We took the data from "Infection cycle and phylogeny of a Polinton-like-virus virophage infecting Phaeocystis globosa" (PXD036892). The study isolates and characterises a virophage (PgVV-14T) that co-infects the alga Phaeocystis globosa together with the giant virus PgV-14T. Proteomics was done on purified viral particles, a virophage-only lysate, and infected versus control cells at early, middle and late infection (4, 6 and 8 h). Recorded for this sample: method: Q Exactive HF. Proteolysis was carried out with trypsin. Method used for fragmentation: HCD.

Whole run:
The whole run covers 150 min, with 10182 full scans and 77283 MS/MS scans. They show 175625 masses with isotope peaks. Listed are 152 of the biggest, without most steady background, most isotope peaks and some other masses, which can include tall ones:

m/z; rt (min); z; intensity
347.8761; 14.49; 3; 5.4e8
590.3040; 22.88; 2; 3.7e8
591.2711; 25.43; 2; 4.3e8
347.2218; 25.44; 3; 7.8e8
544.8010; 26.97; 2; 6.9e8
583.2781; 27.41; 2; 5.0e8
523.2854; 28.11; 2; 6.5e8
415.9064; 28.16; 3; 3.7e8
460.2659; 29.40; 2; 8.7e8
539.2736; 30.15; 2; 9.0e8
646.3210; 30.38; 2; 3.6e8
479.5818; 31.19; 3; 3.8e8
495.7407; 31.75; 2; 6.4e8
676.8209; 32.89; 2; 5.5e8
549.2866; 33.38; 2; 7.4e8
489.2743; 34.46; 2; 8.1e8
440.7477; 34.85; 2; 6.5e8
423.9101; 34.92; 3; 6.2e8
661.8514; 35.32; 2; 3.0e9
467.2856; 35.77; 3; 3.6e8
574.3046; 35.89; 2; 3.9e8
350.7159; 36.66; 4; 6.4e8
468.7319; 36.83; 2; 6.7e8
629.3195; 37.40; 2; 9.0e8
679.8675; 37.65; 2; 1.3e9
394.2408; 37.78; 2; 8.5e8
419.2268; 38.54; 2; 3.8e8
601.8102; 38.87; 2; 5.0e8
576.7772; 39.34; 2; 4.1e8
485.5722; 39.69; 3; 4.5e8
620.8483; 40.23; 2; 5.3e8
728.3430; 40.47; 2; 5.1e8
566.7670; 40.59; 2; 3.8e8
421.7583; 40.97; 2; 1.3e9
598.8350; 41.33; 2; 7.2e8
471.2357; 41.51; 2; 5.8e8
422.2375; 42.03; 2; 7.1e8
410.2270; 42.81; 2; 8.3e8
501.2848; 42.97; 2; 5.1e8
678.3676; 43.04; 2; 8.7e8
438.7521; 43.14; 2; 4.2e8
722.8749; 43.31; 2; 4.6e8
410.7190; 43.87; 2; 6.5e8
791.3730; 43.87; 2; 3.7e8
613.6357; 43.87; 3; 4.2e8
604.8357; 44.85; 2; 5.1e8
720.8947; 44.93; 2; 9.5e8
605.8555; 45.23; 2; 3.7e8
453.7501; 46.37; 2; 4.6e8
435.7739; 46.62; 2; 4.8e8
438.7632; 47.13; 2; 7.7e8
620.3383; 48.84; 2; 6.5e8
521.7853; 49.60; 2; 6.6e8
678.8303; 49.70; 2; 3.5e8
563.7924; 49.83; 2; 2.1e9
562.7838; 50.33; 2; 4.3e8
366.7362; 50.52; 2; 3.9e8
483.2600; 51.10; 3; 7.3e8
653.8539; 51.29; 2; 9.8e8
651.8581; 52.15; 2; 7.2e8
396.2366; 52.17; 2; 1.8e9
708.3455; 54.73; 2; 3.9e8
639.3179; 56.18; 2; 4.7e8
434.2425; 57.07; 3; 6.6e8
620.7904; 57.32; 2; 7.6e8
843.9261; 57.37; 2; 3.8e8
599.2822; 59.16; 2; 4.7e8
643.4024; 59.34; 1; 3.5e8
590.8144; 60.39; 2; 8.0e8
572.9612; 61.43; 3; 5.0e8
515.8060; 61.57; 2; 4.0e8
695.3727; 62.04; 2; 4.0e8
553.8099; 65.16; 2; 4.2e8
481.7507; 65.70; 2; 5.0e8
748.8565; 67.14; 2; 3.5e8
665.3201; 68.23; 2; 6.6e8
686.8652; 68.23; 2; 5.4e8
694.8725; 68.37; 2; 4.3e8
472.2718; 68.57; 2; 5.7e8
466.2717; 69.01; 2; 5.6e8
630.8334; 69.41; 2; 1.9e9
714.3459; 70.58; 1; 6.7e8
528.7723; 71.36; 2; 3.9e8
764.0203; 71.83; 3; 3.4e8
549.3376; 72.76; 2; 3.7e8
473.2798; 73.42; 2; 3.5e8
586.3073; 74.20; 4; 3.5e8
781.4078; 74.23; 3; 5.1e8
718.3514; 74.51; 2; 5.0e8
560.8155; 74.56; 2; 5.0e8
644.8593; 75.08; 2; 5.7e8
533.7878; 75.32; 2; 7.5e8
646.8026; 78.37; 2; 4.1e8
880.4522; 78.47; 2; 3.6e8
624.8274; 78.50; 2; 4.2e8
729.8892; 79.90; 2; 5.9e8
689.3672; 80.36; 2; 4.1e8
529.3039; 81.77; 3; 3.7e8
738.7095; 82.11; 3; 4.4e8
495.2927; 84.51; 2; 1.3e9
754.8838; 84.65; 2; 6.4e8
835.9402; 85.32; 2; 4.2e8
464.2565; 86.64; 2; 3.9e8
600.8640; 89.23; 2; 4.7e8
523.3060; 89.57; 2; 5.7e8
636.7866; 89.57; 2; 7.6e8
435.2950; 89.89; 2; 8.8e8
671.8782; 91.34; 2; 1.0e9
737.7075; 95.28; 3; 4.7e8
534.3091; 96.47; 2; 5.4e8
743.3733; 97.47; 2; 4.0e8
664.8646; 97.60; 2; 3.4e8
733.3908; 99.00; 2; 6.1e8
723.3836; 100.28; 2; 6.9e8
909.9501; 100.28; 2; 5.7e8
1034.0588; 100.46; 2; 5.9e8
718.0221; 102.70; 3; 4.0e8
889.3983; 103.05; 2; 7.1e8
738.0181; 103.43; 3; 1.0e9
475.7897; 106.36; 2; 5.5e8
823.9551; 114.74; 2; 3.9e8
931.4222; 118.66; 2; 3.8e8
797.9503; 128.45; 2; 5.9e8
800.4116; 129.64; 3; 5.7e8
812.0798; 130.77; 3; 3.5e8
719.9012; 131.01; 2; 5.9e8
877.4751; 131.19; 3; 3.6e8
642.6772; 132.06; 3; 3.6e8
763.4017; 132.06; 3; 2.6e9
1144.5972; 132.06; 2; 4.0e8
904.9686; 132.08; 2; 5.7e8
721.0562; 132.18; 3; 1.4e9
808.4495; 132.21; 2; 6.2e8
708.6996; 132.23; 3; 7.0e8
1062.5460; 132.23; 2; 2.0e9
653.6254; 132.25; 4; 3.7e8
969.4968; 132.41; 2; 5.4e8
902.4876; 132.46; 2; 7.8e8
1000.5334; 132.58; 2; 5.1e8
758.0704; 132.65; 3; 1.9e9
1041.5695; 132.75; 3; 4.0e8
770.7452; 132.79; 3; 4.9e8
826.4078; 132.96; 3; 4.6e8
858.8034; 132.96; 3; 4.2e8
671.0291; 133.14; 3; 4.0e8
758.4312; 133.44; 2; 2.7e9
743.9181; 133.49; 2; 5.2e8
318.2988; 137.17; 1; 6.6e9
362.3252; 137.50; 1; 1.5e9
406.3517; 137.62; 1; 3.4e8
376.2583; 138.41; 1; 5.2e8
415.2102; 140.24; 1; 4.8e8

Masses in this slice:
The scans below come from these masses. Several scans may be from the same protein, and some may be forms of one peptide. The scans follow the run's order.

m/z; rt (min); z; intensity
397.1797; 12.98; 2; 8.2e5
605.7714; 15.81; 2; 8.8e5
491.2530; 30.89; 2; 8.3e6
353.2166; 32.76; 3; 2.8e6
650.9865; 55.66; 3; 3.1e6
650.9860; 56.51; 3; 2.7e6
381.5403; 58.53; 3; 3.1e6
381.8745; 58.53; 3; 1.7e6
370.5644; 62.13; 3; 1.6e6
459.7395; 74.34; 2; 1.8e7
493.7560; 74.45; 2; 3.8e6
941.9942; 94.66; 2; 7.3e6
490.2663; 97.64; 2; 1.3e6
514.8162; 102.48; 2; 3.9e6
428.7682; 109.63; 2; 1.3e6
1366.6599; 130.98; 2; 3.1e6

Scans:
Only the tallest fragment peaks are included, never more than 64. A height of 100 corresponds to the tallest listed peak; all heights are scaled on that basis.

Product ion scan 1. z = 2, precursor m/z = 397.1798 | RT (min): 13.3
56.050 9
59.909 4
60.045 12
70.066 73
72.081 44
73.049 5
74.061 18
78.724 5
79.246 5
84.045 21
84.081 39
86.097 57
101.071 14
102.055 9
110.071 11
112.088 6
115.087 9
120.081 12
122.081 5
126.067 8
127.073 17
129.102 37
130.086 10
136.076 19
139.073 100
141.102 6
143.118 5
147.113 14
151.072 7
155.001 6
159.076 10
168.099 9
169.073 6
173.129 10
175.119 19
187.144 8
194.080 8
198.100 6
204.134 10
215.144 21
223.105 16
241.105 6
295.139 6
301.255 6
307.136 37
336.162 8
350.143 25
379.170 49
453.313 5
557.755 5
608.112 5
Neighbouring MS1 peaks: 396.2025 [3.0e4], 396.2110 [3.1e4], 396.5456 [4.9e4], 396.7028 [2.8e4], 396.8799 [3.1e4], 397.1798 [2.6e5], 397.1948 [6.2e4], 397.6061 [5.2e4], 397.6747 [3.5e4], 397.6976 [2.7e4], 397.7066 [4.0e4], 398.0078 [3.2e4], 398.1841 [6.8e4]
Suggested sequence: not identified

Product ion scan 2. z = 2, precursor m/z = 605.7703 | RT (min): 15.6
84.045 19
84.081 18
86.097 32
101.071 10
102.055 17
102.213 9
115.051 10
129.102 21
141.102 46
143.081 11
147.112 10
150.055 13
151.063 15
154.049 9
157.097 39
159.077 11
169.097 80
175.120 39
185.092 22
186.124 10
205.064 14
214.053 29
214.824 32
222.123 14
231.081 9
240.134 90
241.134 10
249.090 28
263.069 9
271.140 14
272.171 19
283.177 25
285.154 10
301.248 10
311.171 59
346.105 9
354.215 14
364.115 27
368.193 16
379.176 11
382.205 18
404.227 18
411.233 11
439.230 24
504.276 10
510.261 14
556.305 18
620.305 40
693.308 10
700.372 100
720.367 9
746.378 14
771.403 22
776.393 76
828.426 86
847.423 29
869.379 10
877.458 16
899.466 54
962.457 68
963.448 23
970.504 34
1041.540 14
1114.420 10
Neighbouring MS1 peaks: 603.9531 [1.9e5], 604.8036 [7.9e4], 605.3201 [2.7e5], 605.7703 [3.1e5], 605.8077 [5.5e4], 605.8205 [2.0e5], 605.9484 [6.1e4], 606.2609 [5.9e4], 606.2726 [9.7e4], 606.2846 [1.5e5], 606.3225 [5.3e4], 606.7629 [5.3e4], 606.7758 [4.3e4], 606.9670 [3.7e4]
Suggested sequence: TM(+15.99)DAGVTDAASR [near certain, 99%]
Fragment assignments: 175.120 is y1, 185.092 is b2-64, 231.081 is b2-18, 249.090 is b2, 346.105 is b3-18, 364.115 is b3, 404.227 is y4, 620.305 is y6, 776.393 is y8, 847.423 is y9, 962.457 is y10

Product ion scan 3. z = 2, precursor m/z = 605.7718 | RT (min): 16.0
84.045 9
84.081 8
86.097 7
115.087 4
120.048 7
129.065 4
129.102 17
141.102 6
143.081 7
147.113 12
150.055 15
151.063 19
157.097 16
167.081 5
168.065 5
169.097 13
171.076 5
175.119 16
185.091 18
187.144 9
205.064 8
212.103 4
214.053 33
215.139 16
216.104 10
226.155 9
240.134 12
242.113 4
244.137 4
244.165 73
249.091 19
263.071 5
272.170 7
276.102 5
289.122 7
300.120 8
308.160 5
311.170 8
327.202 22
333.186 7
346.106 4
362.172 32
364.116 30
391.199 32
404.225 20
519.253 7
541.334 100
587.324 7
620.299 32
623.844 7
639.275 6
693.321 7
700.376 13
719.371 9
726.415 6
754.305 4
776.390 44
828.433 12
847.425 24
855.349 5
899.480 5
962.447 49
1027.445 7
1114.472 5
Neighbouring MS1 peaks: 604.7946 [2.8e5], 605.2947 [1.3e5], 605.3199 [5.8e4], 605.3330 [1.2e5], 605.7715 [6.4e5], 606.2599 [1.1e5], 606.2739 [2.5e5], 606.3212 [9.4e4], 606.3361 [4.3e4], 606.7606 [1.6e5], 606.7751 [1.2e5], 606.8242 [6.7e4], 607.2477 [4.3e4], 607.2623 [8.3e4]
The same precursor as scan 2 and at about the same time. Recurring here: that scan's b2, b3, y1, y4, y6, y8, y9 and y10.
Suggested sequence: TM(+15.99)DAGVTDAASR [near certain, 99%]
Fragment assignments: 175.119 is y1, 185.091 is b2-64, 244.137 is y2-18, 249.091 is b2, 300.120 is b3-64, 333.186 is y3, 346.106 is b3-18, 364.116 is b3, 404.225 is y4, 519.253 is y5, 620.299 is y6, 719.371 is y7, 776.390 is y8, 847.425 is y9, 962.447 is y10

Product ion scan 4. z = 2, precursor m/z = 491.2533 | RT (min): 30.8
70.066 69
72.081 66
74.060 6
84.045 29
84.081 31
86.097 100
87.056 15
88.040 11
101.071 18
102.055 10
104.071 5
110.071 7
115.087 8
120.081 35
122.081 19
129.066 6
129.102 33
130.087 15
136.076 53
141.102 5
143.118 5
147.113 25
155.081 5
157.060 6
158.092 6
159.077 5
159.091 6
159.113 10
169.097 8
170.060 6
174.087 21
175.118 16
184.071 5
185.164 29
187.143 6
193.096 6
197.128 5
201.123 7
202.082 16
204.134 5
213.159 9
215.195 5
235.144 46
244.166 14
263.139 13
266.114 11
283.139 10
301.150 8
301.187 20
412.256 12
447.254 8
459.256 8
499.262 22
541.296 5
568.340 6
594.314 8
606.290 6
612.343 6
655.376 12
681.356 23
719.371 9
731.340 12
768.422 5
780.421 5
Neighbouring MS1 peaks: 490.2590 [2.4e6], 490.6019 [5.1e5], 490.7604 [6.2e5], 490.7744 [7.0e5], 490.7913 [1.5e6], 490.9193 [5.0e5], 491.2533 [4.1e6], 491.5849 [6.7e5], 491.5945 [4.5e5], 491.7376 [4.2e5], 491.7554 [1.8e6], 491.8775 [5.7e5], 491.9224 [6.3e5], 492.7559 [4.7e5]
Suggested sequence: NSVSFSNVK [near certain, 99%]
Fragment assignments: 72.081 is imm. V, 84.081 is imm. K-17, 87.056 is a1, 120.081 is imm. F, 129.102 is y1-18, 130.087 is y1-17, 147.113 is y1, 174.087 is a2, 184.071 is b2-18, 202.082 is b2, 283.139 is b3-18, 301.150 is b3, 447.254 is y4, 681.356 is y6, 780.421 is y7

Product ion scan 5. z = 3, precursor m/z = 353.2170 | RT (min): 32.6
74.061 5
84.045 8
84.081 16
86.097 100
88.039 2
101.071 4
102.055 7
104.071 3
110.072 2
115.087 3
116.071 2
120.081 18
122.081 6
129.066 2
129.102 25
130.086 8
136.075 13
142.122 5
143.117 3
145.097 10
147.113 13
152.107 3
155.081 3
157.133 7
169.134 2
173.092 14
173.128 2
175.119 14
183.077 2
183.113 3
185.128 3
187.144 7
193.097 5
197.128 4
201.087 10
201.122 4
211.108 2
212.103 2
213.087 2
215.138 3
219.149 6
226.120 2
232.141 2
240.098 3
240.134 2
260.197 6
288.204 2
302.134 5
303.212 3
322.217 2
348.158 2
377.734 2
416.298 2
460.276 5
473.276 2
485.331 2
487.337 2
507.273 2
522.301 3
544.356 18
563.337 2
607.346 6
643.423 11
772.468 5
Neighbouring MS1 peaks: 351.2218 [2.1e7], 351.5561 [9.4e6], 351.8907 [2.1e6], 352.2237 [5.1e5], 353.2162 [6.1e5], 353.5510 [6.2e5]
Suggested sequence: LTAEVGALKR [near certain, 99%]
Fragment assignments: 74.061 is imm. T, 84.045 is imm. E-18, 84.081 is imm. K-17, 86.097 is imm. L/I, 102.055 is imm. E, 175.119 is y1, 187.144 is a2, 197.128 is b2-18, 215.138 is b2, 302.134 is internal TAE, 303.212 is y2, 322.217 is y6^2+, 377.734 is y7-18^2+, 416.298 is y3, 487.337 is y4, 544.356 is y5, 643.423 is y6, 772.468 is y7

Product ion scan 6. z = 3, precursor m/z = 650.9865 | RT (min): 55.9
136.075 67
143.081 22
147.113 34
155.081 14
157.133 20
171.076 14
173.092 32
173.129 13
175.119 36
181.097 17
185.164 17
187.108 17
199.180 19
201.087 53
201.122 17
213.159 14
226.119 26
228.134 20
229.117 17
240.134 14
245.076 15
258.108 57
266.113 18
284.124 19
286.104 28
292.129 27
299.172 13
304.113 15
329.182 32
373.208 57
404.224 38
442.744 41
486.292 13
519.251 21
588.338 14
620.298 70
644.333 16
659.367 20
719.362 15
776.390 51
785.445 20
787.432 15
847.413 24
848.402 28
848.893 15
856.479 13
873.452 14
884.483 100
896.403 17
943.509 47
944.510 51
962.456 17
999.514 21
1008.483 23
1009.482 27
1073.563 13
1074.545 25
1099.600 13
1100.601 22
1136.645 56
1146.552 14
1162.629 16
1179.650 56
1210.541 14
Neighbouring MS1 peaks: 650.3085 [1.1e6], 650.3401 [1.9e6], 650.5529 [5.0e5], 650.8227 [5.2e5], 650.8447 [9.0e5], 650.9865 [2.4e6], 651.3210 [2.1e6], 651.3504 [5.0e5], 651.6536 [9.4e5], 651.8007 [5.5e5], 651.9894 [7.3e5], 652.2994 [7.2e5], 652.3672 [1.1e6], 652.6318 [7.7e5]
Relative to scan 3, the neutral mass is about 740.41 Da heavier. Recurring here: that scan's y1, y4, y5, y6, y7, y8 and y10.
Suggested sequence: AAIDELKTM(+15.99)DAGVTDAASR [near certain, 99%]
Fragment assignments: 143.081 is b2, 175.119 is y1, 404.224 is y4, 519.251 is y5, 620.298 is y6, 719.362 is y7, 776.390 is y8, 848.402 is y16^2+, 962.456 is y10, 1210.541 is y12

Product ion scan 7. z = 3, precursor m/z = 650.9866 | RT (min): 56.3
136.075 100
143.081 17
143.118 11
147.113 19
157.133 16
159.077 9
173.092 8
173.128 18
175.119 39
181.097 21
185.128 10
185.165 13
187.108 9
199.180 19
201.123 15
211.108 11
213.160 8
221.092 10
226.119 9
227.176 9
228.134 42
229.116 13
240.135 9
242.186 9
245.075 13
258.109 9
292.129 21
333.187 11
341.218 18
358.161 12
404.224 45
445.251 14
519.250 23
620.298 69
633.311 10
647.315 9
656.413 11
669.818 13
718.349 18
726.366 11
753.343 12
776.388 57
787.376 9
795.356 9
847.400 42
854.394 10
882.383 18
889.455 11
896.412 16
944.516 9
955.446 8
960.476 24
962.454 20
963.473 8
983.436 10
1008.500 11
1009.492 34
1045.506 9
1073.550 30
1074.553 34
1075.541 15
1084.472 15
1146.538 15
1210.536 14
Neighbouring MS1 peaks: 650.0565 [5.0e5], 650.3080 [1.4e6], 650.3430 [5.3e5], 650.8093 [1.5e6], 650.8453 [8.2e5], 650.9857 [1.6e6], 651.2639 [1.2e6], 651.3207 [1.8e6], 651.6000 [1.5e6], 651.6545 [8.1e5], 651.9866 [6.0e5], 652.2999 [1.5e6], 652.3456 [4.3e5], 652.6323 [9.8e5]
The same precursor as scan 6 and at about the same time. Recurring here: scan 6's b2, y1, y4, y5, y6, y8, y10 and y12.
Suggested sequence: AAIDELKTM(+15.99)DAGVTDAASR [near certain, 99%]
Fragment assignments: 143.081 is b2, 175.119 is y1, 228.134 is internal AGV, 258.109 is internal DAA, 333.187 is y3, 358.161 is internal IDE, 404.224 is y4, 519.250 is y5, 620.298 is y6, 669.818 is y13^2+, 726.366 is y14^2+, 776.388 is y8, 962.454 is y10, 1146.538 is y12-64, 1210.536 is y12

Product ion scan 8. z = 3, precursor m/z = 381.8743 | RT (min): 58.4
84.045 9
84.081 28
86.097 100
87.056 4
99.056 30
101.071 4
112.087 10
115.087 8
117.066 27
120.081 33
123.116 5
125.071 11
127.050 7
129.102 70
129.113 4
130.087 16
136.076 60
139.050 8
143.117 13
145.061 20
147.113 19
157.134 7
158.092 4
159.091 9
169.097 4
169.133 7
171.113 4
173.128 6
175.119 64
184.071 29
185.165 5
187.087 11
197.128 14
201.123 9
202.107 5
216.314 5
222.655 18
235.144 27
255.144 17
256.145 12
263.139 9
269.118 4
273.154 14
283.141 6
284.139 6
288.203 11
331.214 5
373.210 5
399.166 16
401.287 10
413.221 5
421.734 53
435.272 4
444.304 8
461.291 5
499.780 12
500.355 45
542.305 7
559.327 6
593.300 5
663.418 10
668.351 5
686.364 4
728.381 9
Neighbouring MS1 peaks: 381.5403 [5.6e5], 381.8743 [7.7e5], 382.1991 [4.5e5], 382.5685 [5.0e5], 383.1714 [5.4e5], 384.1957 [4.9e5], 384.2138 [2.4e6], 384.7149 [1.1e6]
Suggested sequence: GSGVPWDLRR selected as M+1 [near certain, 99%]
Fragment assignments: 86.097 is imm. L/I, 112.087 is imm. R-17, 117.066 is a2, 127.050 is b2-18, 129.113 is imm. R, 145.061 is b2, 158.092 is y1-17, 159.091 is imm. W, 175.119 is y1, 184.071 is b3-18, 222.655 is y3^2+, 283.141 is b4-18, 373.210 is y5^2+, 399.166 is internal PWD, 413.221 is y6-17^2+, 421.734 is y6^2+, 444.304 is y3, 499.780 is y8^2+, 542.305 is y4-17, 559.327 is y4, 668.351 is internal PWDLR, 728.381 is y5-17

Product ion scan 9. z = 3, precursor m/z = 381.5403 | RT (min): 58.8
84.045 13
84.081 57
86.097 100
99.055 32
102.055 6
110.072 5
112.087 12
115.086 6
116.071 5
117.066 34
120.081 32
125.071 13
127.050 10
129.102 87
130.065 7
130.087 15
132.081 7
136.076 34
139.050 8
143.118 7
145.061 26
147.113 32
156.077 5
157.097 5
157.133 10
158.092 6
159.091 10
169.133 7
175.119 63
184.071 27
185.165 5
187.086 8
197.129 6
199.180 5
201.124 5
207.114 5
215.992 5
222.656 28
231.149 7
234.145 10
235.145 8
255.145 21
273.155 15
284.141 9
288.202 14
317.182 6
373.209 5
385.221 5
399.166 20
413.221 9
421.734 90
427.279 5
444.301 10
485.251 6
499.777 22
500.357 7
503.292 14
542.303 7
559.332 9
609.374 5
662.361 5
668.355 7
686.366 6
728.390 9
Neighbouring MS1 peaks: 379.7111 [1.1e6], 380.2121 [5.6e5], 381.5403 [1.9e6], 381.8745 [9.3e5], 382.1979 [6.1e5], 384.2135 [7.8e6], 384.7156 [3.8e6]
Suggested sequence: GSGVPWDLRR [near certain, 99%]
Fragment assignments: 86.097 is imm. L/I, 112.087 is imm. R-17, 117.066 is a2, 127.050 is b2-18, 129.102 is internal GV-28, 145.061 is b2, 157.097 is internal GV, 158.092 is y1-17, 159.091 is imm. W, 169.133 is internal VP-28, 175.119 is y1, 184.071 is b3-18, 197.129 is internal VP, 222.656 is y3^2+, 284.141 is internal PW, 373.209 is y5^2+, 385.221 is internal DLR, 399.166 is internal PWD, 413.221 is y6-17^2+, 421.734 is y6^2+, 427.279 is y3-17, 444.301 is y3, 499.777 is y8^2+, 542.303 is y4-17, 559.332 is y4, 668.355 is internal PWDLR, 728.390 is y5-17

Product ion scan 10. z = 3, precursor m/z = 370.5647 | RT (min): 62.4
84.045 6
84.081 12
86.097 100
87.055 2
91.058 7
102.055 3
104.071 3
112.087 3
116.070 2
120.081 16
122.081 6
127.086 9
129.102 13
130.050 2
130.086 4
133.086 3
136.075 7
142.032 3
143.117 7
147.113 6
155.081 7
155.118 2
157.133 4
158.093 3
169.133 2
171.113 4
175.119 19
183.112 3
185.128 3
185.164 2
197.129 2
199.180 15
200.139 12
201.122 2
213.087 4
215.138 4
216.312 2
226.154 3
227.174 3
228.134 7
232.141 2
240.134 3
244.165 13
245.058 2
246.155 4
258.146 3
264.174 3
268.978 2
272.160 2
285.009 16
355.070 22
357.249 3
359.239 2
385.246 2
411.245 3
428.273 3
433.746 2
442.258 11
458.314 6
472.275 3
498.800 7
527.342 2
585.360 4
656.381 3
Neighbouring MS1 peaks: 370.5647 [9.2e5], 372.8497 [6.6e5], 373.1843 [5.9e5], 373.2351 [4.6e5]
Suggested sequence: LLNIEVPRR [near certain, 99%]
Fragment assignments: 84.045 is imm. E-18, 86.097 is imm. L/I, 87.055 is imm. N, 102.055 is imm. E, 112.087 is imm. R-17, 158.093 is y1-17, 175.119 is y1, 199.180 is a2, 227.174 is b2, 264.174 is y4^2+, 411.245 is y3-17, 428.273 is y3, 433.746 is y7-17^2+, 442.258 is y7^2+, 498.800 is y8^2+, 527.342 is y4, 656.381 is y5

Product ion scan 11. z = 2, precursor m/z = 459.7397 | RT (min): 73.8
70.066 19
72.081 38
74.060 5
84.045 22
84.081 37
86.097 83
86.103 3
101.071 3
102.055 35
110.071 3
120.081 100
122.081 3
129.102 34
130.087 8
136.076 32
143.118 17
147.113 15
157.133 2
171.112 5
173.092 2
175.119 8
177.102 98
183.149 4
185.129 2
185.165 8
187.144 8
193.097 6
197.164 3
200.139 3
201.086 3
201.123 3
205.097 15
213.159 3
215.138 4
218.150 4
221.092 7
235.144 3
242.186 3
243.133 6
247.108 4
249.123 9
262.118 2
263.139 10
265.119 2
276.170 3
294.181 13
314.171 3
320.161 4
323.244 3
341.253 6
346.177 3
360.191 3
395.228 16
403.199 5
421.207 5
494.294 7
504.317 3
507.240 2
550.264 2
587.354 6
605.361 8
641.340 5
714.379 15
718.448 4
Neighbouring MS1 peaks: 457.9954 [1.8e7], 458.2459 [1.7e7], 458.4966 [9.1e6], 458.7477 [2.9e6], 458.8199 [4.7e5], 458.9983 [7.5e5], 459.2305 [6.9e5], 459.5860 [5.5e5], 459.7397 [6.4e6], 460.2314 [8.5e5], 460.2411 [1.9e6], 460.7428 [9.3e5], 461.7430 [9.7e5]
Suggested sequence: GFGYVTFK [near certain, 99%]
Fragment assignments: 72.081 is imm. V, 74.060 is imm. T, 84.081 is imm. K-17, 120.081 is imm. F, 129.102 is y1-18, 130.087 is y1-17, 136.076 is imm. Y, 147.113 is y1, 177.102 is a2, 193.097 is internal GY-28, 201.123 is internal VT, 205.097 is b2, 221.092 is internal GY, 235.144 is internal YV-28, 249.123 is internal TF, 262.118 is b3, 263.139 is internal YV, 276.170 is y2-18, 294.181 is y2, 320.161 is internal GYV, 395.228 is y3, 421.207 is internal GYVT, 494.294 is y4, 714.379 is y6

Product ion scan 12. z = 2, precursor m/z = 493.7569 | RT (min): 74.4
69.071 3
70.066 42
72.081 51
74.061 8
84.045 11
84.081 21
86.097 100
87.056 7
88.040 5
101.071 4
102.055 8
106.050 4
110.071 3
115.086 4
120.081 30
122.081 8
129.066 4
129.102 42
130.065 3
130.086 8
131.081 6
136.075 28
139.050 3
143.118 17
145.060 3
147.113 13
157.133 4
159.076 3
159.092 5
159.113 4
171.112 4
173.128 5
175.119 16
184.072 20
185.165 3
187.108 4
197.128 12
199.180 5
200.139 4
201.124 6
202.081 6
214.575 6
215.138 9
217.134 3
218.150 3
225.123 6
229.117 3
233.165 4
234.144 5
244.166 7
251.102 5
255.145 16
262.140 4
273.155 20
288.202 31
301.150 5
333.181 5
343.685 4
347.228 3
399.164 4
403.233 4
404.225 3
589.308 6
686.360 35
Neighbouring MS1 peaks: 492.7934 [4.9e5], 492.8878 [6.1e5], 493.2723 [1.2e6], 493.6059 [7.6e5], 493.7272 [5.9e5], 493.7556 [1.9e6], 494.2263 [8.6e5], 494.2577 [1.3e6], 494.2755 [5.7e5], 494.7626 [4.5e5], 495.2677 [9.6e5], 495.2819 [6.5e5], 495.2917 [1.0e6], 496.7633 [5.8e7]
Relative to scan 9, the neutral mass is about 156.10 Da lighter. Recurring here: scan 9's b2 and y1. Moved by the same mass, divided by the ion's charge: that scan's y3 to 288.202 (y2 here), y4 to 403.233 (y3 here), y6^2+ to 343.685 (y5^2+ here).
Suggested sequence: GSGVPWDLR [near certain, 99%]
Fragment assignments: 70.066 is imm. P, 72.081 is imm. V, 86.097 is imm. L/I, 88.040 is imm. D, 145.060 is b2, 159.092 is imm. W, 175.119 is y1, 184.072 is b3-18, 197.128 is internal VP, 201.124 is internal DL-28, 202.081 is b3, 229.117 is internal DL, 273.155 is a4, 288.202 is y2, 301.150 is b4, 343.685 is y5^2+, 399.164 is internal PWD, 403.233 is y3, 589.308 is y4, 686.360 is y5

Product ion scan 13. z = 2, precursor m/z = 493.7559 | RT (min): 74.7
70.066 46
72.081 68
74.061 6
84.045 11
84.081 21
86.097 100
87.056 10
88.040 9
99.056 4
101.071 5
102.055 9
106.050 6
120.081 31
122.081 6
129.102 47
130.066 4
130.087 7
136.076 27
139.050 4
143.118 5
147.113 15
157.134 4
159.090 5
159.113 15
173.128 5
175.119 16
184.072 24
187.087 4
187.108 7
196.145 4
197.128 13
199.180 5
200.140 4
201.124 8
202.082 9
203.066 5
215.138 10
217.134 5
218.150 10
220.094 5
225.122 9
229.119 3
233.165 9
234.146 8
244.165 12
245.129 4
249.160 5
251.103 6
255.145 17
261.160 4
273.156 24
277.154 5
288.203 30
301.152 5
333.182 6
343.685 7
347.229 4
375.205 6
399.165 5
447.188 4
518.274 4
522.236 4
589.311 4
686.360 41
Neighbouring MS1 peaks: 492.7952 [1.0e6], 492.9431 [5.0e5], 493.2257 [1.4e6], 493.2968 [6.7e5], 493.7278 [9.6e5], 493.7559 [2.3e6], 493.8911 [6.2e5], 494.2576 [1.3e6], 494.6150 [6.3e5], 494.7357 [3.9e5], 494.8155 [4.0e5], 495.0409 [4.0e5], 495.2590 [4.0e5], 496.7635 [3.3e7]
The same precursor as scan 12 and at about the same time. Recurring here: scan 12's b3, b4, y1, y2, y4, y5 and y5^2+.
Suggested sequence: GSGVPWDLR [near certain, 98%]
Fragment assignments: 70.066 is imm. P, 72.081 is imm. V, 86.097 is imm. L/I, 88.040 is imm. D, 159.090 is imm. W, 175.119 is y1, 184.072 is b3-18, 197.128 is internal VP, 201.124 is internal DL-28, 202.082 is b3, 229.119 is internal DL, 273.156 is a4, 288.203 is y2, 301.152 is b4, 343.685 is y5^2+, 399.165 is internal PWD, 589.311 is y4, 686.360 is y5

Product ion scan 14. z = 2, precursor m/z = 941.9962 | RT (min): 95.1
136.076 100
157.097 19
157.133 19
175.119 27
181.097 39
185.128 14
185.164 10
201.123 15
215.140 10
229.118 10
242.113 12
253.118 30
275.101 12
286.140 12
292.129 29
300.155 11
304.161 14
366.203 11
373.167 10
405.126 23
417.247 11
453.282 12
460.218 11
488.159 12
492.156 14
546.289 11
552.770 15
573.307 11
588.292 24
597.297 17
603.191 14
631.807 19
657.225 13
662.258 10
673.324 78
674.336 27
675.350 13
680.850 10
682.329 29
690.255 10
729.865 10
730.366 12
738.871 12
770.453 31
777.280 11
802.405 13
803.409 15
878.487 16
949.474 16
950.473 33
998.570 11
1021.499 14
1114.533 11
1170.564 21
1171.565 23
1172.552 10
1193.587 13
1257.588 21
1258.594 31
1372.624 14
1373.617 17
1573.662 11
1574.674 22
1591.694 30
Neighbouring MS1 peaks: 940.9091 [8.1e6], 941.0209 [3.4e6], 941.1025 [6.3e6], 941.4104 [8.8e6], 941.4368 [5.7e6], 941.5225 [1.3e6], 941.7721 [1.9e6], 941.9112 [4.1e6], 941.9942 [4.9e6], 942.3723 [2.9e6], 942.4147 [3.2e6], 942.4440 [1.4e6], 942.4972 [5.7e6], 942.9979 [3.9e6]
Suggested sequence: no reliable match

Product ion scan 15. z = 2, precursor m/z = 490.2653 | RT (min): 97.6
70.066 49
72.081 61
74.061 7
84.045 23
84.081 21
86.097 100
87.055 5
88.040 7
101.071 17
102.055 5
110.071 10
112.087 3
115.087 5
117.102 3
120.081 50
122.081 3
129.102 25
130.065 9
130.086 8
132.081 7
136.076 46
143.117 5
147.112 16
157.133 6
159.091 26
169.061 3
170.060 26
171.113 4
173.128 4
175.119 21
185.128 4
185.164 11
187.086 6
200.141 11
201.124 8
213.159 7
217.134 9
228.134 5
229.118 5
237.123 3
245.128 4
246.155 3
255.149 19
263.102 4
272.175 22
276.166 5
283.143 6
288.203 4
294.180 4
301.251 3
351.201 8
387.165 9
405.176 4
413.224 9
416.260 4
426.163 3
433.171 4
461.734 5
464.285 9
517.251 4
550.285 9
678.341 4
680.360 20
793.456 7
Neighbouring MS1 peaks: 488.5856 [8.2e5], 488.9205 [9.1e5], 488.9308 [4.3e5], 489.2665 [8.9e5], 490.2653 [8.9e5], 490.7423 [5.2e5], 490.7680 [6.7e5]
Suggested sequence: WLSELGFK [near certain, 99%]
Fragment assignments: 84.045 is imm. E-18, 84.081 is imm. K-17, 86.097 is imm. L/I, 102.055 is imm. E, 120.081 is imm. F, 129.102 is y1-18, 130.086 is y1-17, 147.112 is y1, 159.091 is imm. W, 272.175 is a2, 294.180 is y2, 351.201 is y3, 464.285 is y4, 680.360 is y6

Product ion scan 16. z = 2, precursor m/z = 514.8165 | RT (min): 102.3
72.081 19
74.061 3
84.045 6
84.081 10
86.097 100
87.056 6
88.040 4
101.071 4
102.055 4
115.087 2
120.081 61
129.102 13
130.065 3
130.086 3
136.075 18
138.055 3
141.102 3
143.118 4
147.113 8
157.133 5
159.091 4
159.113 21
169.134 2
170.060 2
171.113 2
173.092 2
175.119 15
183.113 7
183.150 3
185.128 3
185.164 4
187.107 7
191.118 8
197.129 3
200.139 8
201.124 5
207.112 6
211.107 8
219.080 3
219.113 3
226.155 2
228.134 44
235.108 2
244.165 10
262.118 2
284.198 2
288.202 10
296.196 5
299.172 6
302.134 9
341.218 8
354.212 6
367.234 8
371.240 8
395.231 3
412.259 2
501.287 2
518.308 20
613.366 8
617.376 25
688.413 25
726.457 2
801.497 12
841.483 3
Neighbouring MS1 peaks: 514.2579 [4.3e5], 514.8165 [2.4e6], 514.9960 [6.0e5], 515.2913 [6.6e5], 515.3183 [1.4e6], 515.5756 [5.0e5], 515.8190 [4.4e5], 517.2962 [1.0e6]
Suggested sequence: no reliable match

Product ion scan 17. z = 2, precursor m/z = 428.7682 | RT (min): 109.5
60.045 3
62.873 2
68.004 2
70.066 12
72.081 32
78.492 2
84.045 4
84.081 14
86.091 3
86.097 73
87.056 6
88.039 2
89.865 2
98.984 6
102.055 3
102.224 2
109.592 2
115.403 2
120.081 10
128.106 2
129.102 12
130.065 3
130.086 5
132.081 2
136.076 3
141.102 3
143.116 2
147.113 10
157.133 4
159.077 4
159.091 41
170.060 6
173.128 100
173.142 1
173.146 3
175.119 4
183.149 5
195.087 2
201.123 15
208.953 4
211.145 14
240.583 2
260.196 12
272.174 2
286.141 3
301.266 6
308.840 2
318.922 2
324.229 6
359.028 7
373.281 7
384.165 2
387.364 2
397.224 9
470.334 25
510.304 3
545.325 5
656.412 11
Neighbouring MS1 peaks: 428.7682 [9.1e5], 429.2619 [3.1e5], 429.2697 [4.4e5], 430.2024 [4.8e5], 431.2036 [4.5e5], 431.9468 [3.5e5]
Suggested sequence: SLWPLLK [near certain, 98%]
Fragment assignments: 60.045 is a1, 70.066 is imm. P, 84.081 is imm. K-17, 86.097 is imm. L/I, 129.102 is y1-18, 130.086 is y1-17, 147.113 is y1, 159.091 is imm. W, 173.128 is a2, 183.149 is internal PL-28, 201.123 is b2, 211.145 is internal PL, 260.196 is y2, 324.229 is internal PLL, 373.281 is y3, 397.224 is internal LWP, 470.334 is y4, 510.304 is internal LWPL, 656.412 is y5

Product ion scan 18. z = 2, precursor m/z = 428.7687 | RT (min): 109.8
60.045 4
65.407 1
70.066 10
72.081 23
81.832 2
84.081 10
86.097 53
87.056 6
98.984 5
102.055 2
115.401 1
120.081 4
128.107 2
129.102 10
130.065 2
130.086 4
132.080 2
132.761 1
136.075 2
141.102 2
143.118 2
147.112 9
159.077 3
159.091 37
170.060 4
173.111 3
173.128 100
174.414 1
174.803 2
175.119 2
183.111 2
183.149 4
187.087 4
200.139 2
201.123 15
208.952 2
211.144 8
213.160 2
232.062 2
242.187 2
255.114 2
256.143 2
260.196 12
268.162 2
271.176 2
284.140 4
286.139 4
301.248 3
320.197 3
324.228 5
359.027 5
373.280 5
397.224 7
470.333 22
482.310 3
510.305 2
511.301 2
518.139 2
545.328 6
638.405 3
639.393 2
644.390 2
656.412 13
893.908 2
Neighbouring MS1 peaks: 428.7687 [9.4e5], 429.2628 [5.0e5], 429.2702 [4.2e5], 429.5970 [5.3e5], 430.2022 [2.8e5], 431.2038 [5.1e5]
Same precursor as scan 17 and at about the same time. Recurring here: that scan's b2, y1, y2, y3, y4 and y5.
Suggested sequence: SLWPLLK [very likely, 95%]
Fragment assignments: 60.045 is a1, 70.066 is imm. P, 84.081 is imm. K-17, 86.097 is imm. L/I, 129.102 is y1-18, 130.086 is y1-17, 147.112 is y1, 159.091 is imm. W, 173.128 is a2, 183.111 is b2-18, 183.149 is internal PL-28, 201.123 is b2, 211.144 is internal PL, 242.187 is y2-18, 256.143 is internal WP-28, 260.196 is y2, 284.140 is internal WP, 320.197 is y5-17^2+, 324.228 is internal PLL, 373.280 is y3, 397.224 is internal LWP, 470.333 is y4, 510.305 is internal LWPL, 656.412 is y5

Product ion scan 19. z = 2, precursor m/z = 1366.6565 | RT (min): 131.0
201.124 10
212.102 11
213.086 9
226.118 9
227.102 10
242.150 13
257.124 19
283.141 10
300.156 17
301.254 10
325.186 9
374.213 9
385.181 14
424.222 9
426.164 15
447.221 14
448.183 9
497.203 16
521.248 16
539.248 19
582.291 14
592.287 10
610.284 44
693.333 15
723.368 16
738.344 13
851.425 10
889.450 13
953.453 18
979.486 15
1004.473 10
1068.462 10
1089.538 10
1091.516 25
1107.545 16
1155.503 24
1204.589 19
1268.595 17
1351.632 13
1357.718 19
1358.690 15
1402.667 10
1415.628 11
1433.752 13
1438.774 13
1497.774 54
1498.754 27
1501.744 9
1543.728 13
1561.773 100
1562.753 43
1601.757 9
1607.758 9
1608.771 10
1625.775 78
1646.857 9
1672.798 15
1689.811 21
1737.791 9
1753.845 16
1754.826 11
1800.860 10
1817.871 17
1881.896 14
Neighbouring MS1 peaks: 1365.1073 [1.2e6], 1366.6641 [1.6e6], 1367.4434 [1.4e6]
Suggested sequence: not identified

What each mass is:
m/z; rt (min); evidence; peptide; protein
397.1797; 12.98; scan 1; not assigned; -
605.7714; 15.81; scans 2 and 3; TM(+15.99)DAGVTDAASR; Uncharacterized protein (A0A7S0I1L3)
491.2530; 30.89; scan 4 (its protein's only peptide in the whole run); NSVSFSNVK; DUF4399 domain-containing protein (A0A7S0HYU8) (rests on one peptide)
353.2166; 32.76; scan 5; LTAEVGALKR; SAM domain-containing protein (A0A7S0F441)
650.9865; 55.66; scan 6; AAIDELKTM(+15.99)DAGVTDAASR; Uncharacterized protein (A0A7S0I1L3)
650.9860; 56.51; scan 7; AAIDELKTM(+15.99)DAGVTDAASR; Uncharacterized protein (A0A7S0I1L3)
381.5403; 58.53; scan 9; GSGVPWDLRR; NADH-quinone oxidoreductase subunit D domain-containing protein (A0A7S0ENY5)
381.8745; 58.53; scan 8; GSGVPWDLRR selected as M+1; NADH-quinone oxidoreductase subunit D domain-containing protein (A0A7S0ENY5)
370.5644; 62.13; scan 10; LLNIEVPRR; NADH-quinone oxidoreductase subunit D domain-containing protein (A0A7S0ENY5)
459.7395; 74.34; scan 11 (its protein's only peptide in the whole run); GFGYVTFK; RRM domain-containing protein (A0A7S0HUR2) (rests on one peptide)
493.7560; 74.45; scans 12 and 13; GSGVPWDLR; NADH-quinone oxidoreductase subunit D domain-containing protein (A0A7S0ENY5)
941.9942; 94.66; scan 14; not assigned; -
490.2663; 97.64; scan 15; WLSELGFK; SAM domain-containing protein (A0A7S0F441)
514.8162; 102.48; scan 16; not assigned; -
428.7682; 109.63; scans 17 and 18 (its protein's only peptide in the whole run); SLWPLLK; Eukaryotic translation initiation factor 2A (A0A7S0F6W5) (rests on one peptide)
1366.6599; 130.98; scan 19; not assigned; -

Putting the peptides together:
- Scans 2, 3, 6 and 7: 2 peptides of Uncharacterized protein (PANT1444_LOCUS19391, A0A7S0I1L3, Phaeocystis antarctica). These scans cover residues 72-90 of its 254 residues.
- Scans 5 and 15: 2 peptides of SAM domain-containing protein (PANT1444_LOCUS16094, A0A7S0F441, Phaeocystis antarctica). These scans cover residues 74-81 and 168-177 of its 254 residues.
- Scans 8, 9, 10, 12 and 13: 3 peptides of NADH-quinone oxidoreductase subunit D domain-containing protein (PANT1444_LOCUS10860, A0A7S0ENY5, Phaeocystis antarctica). These scans cover residues 144-152 and 281-290 of its 449 residues.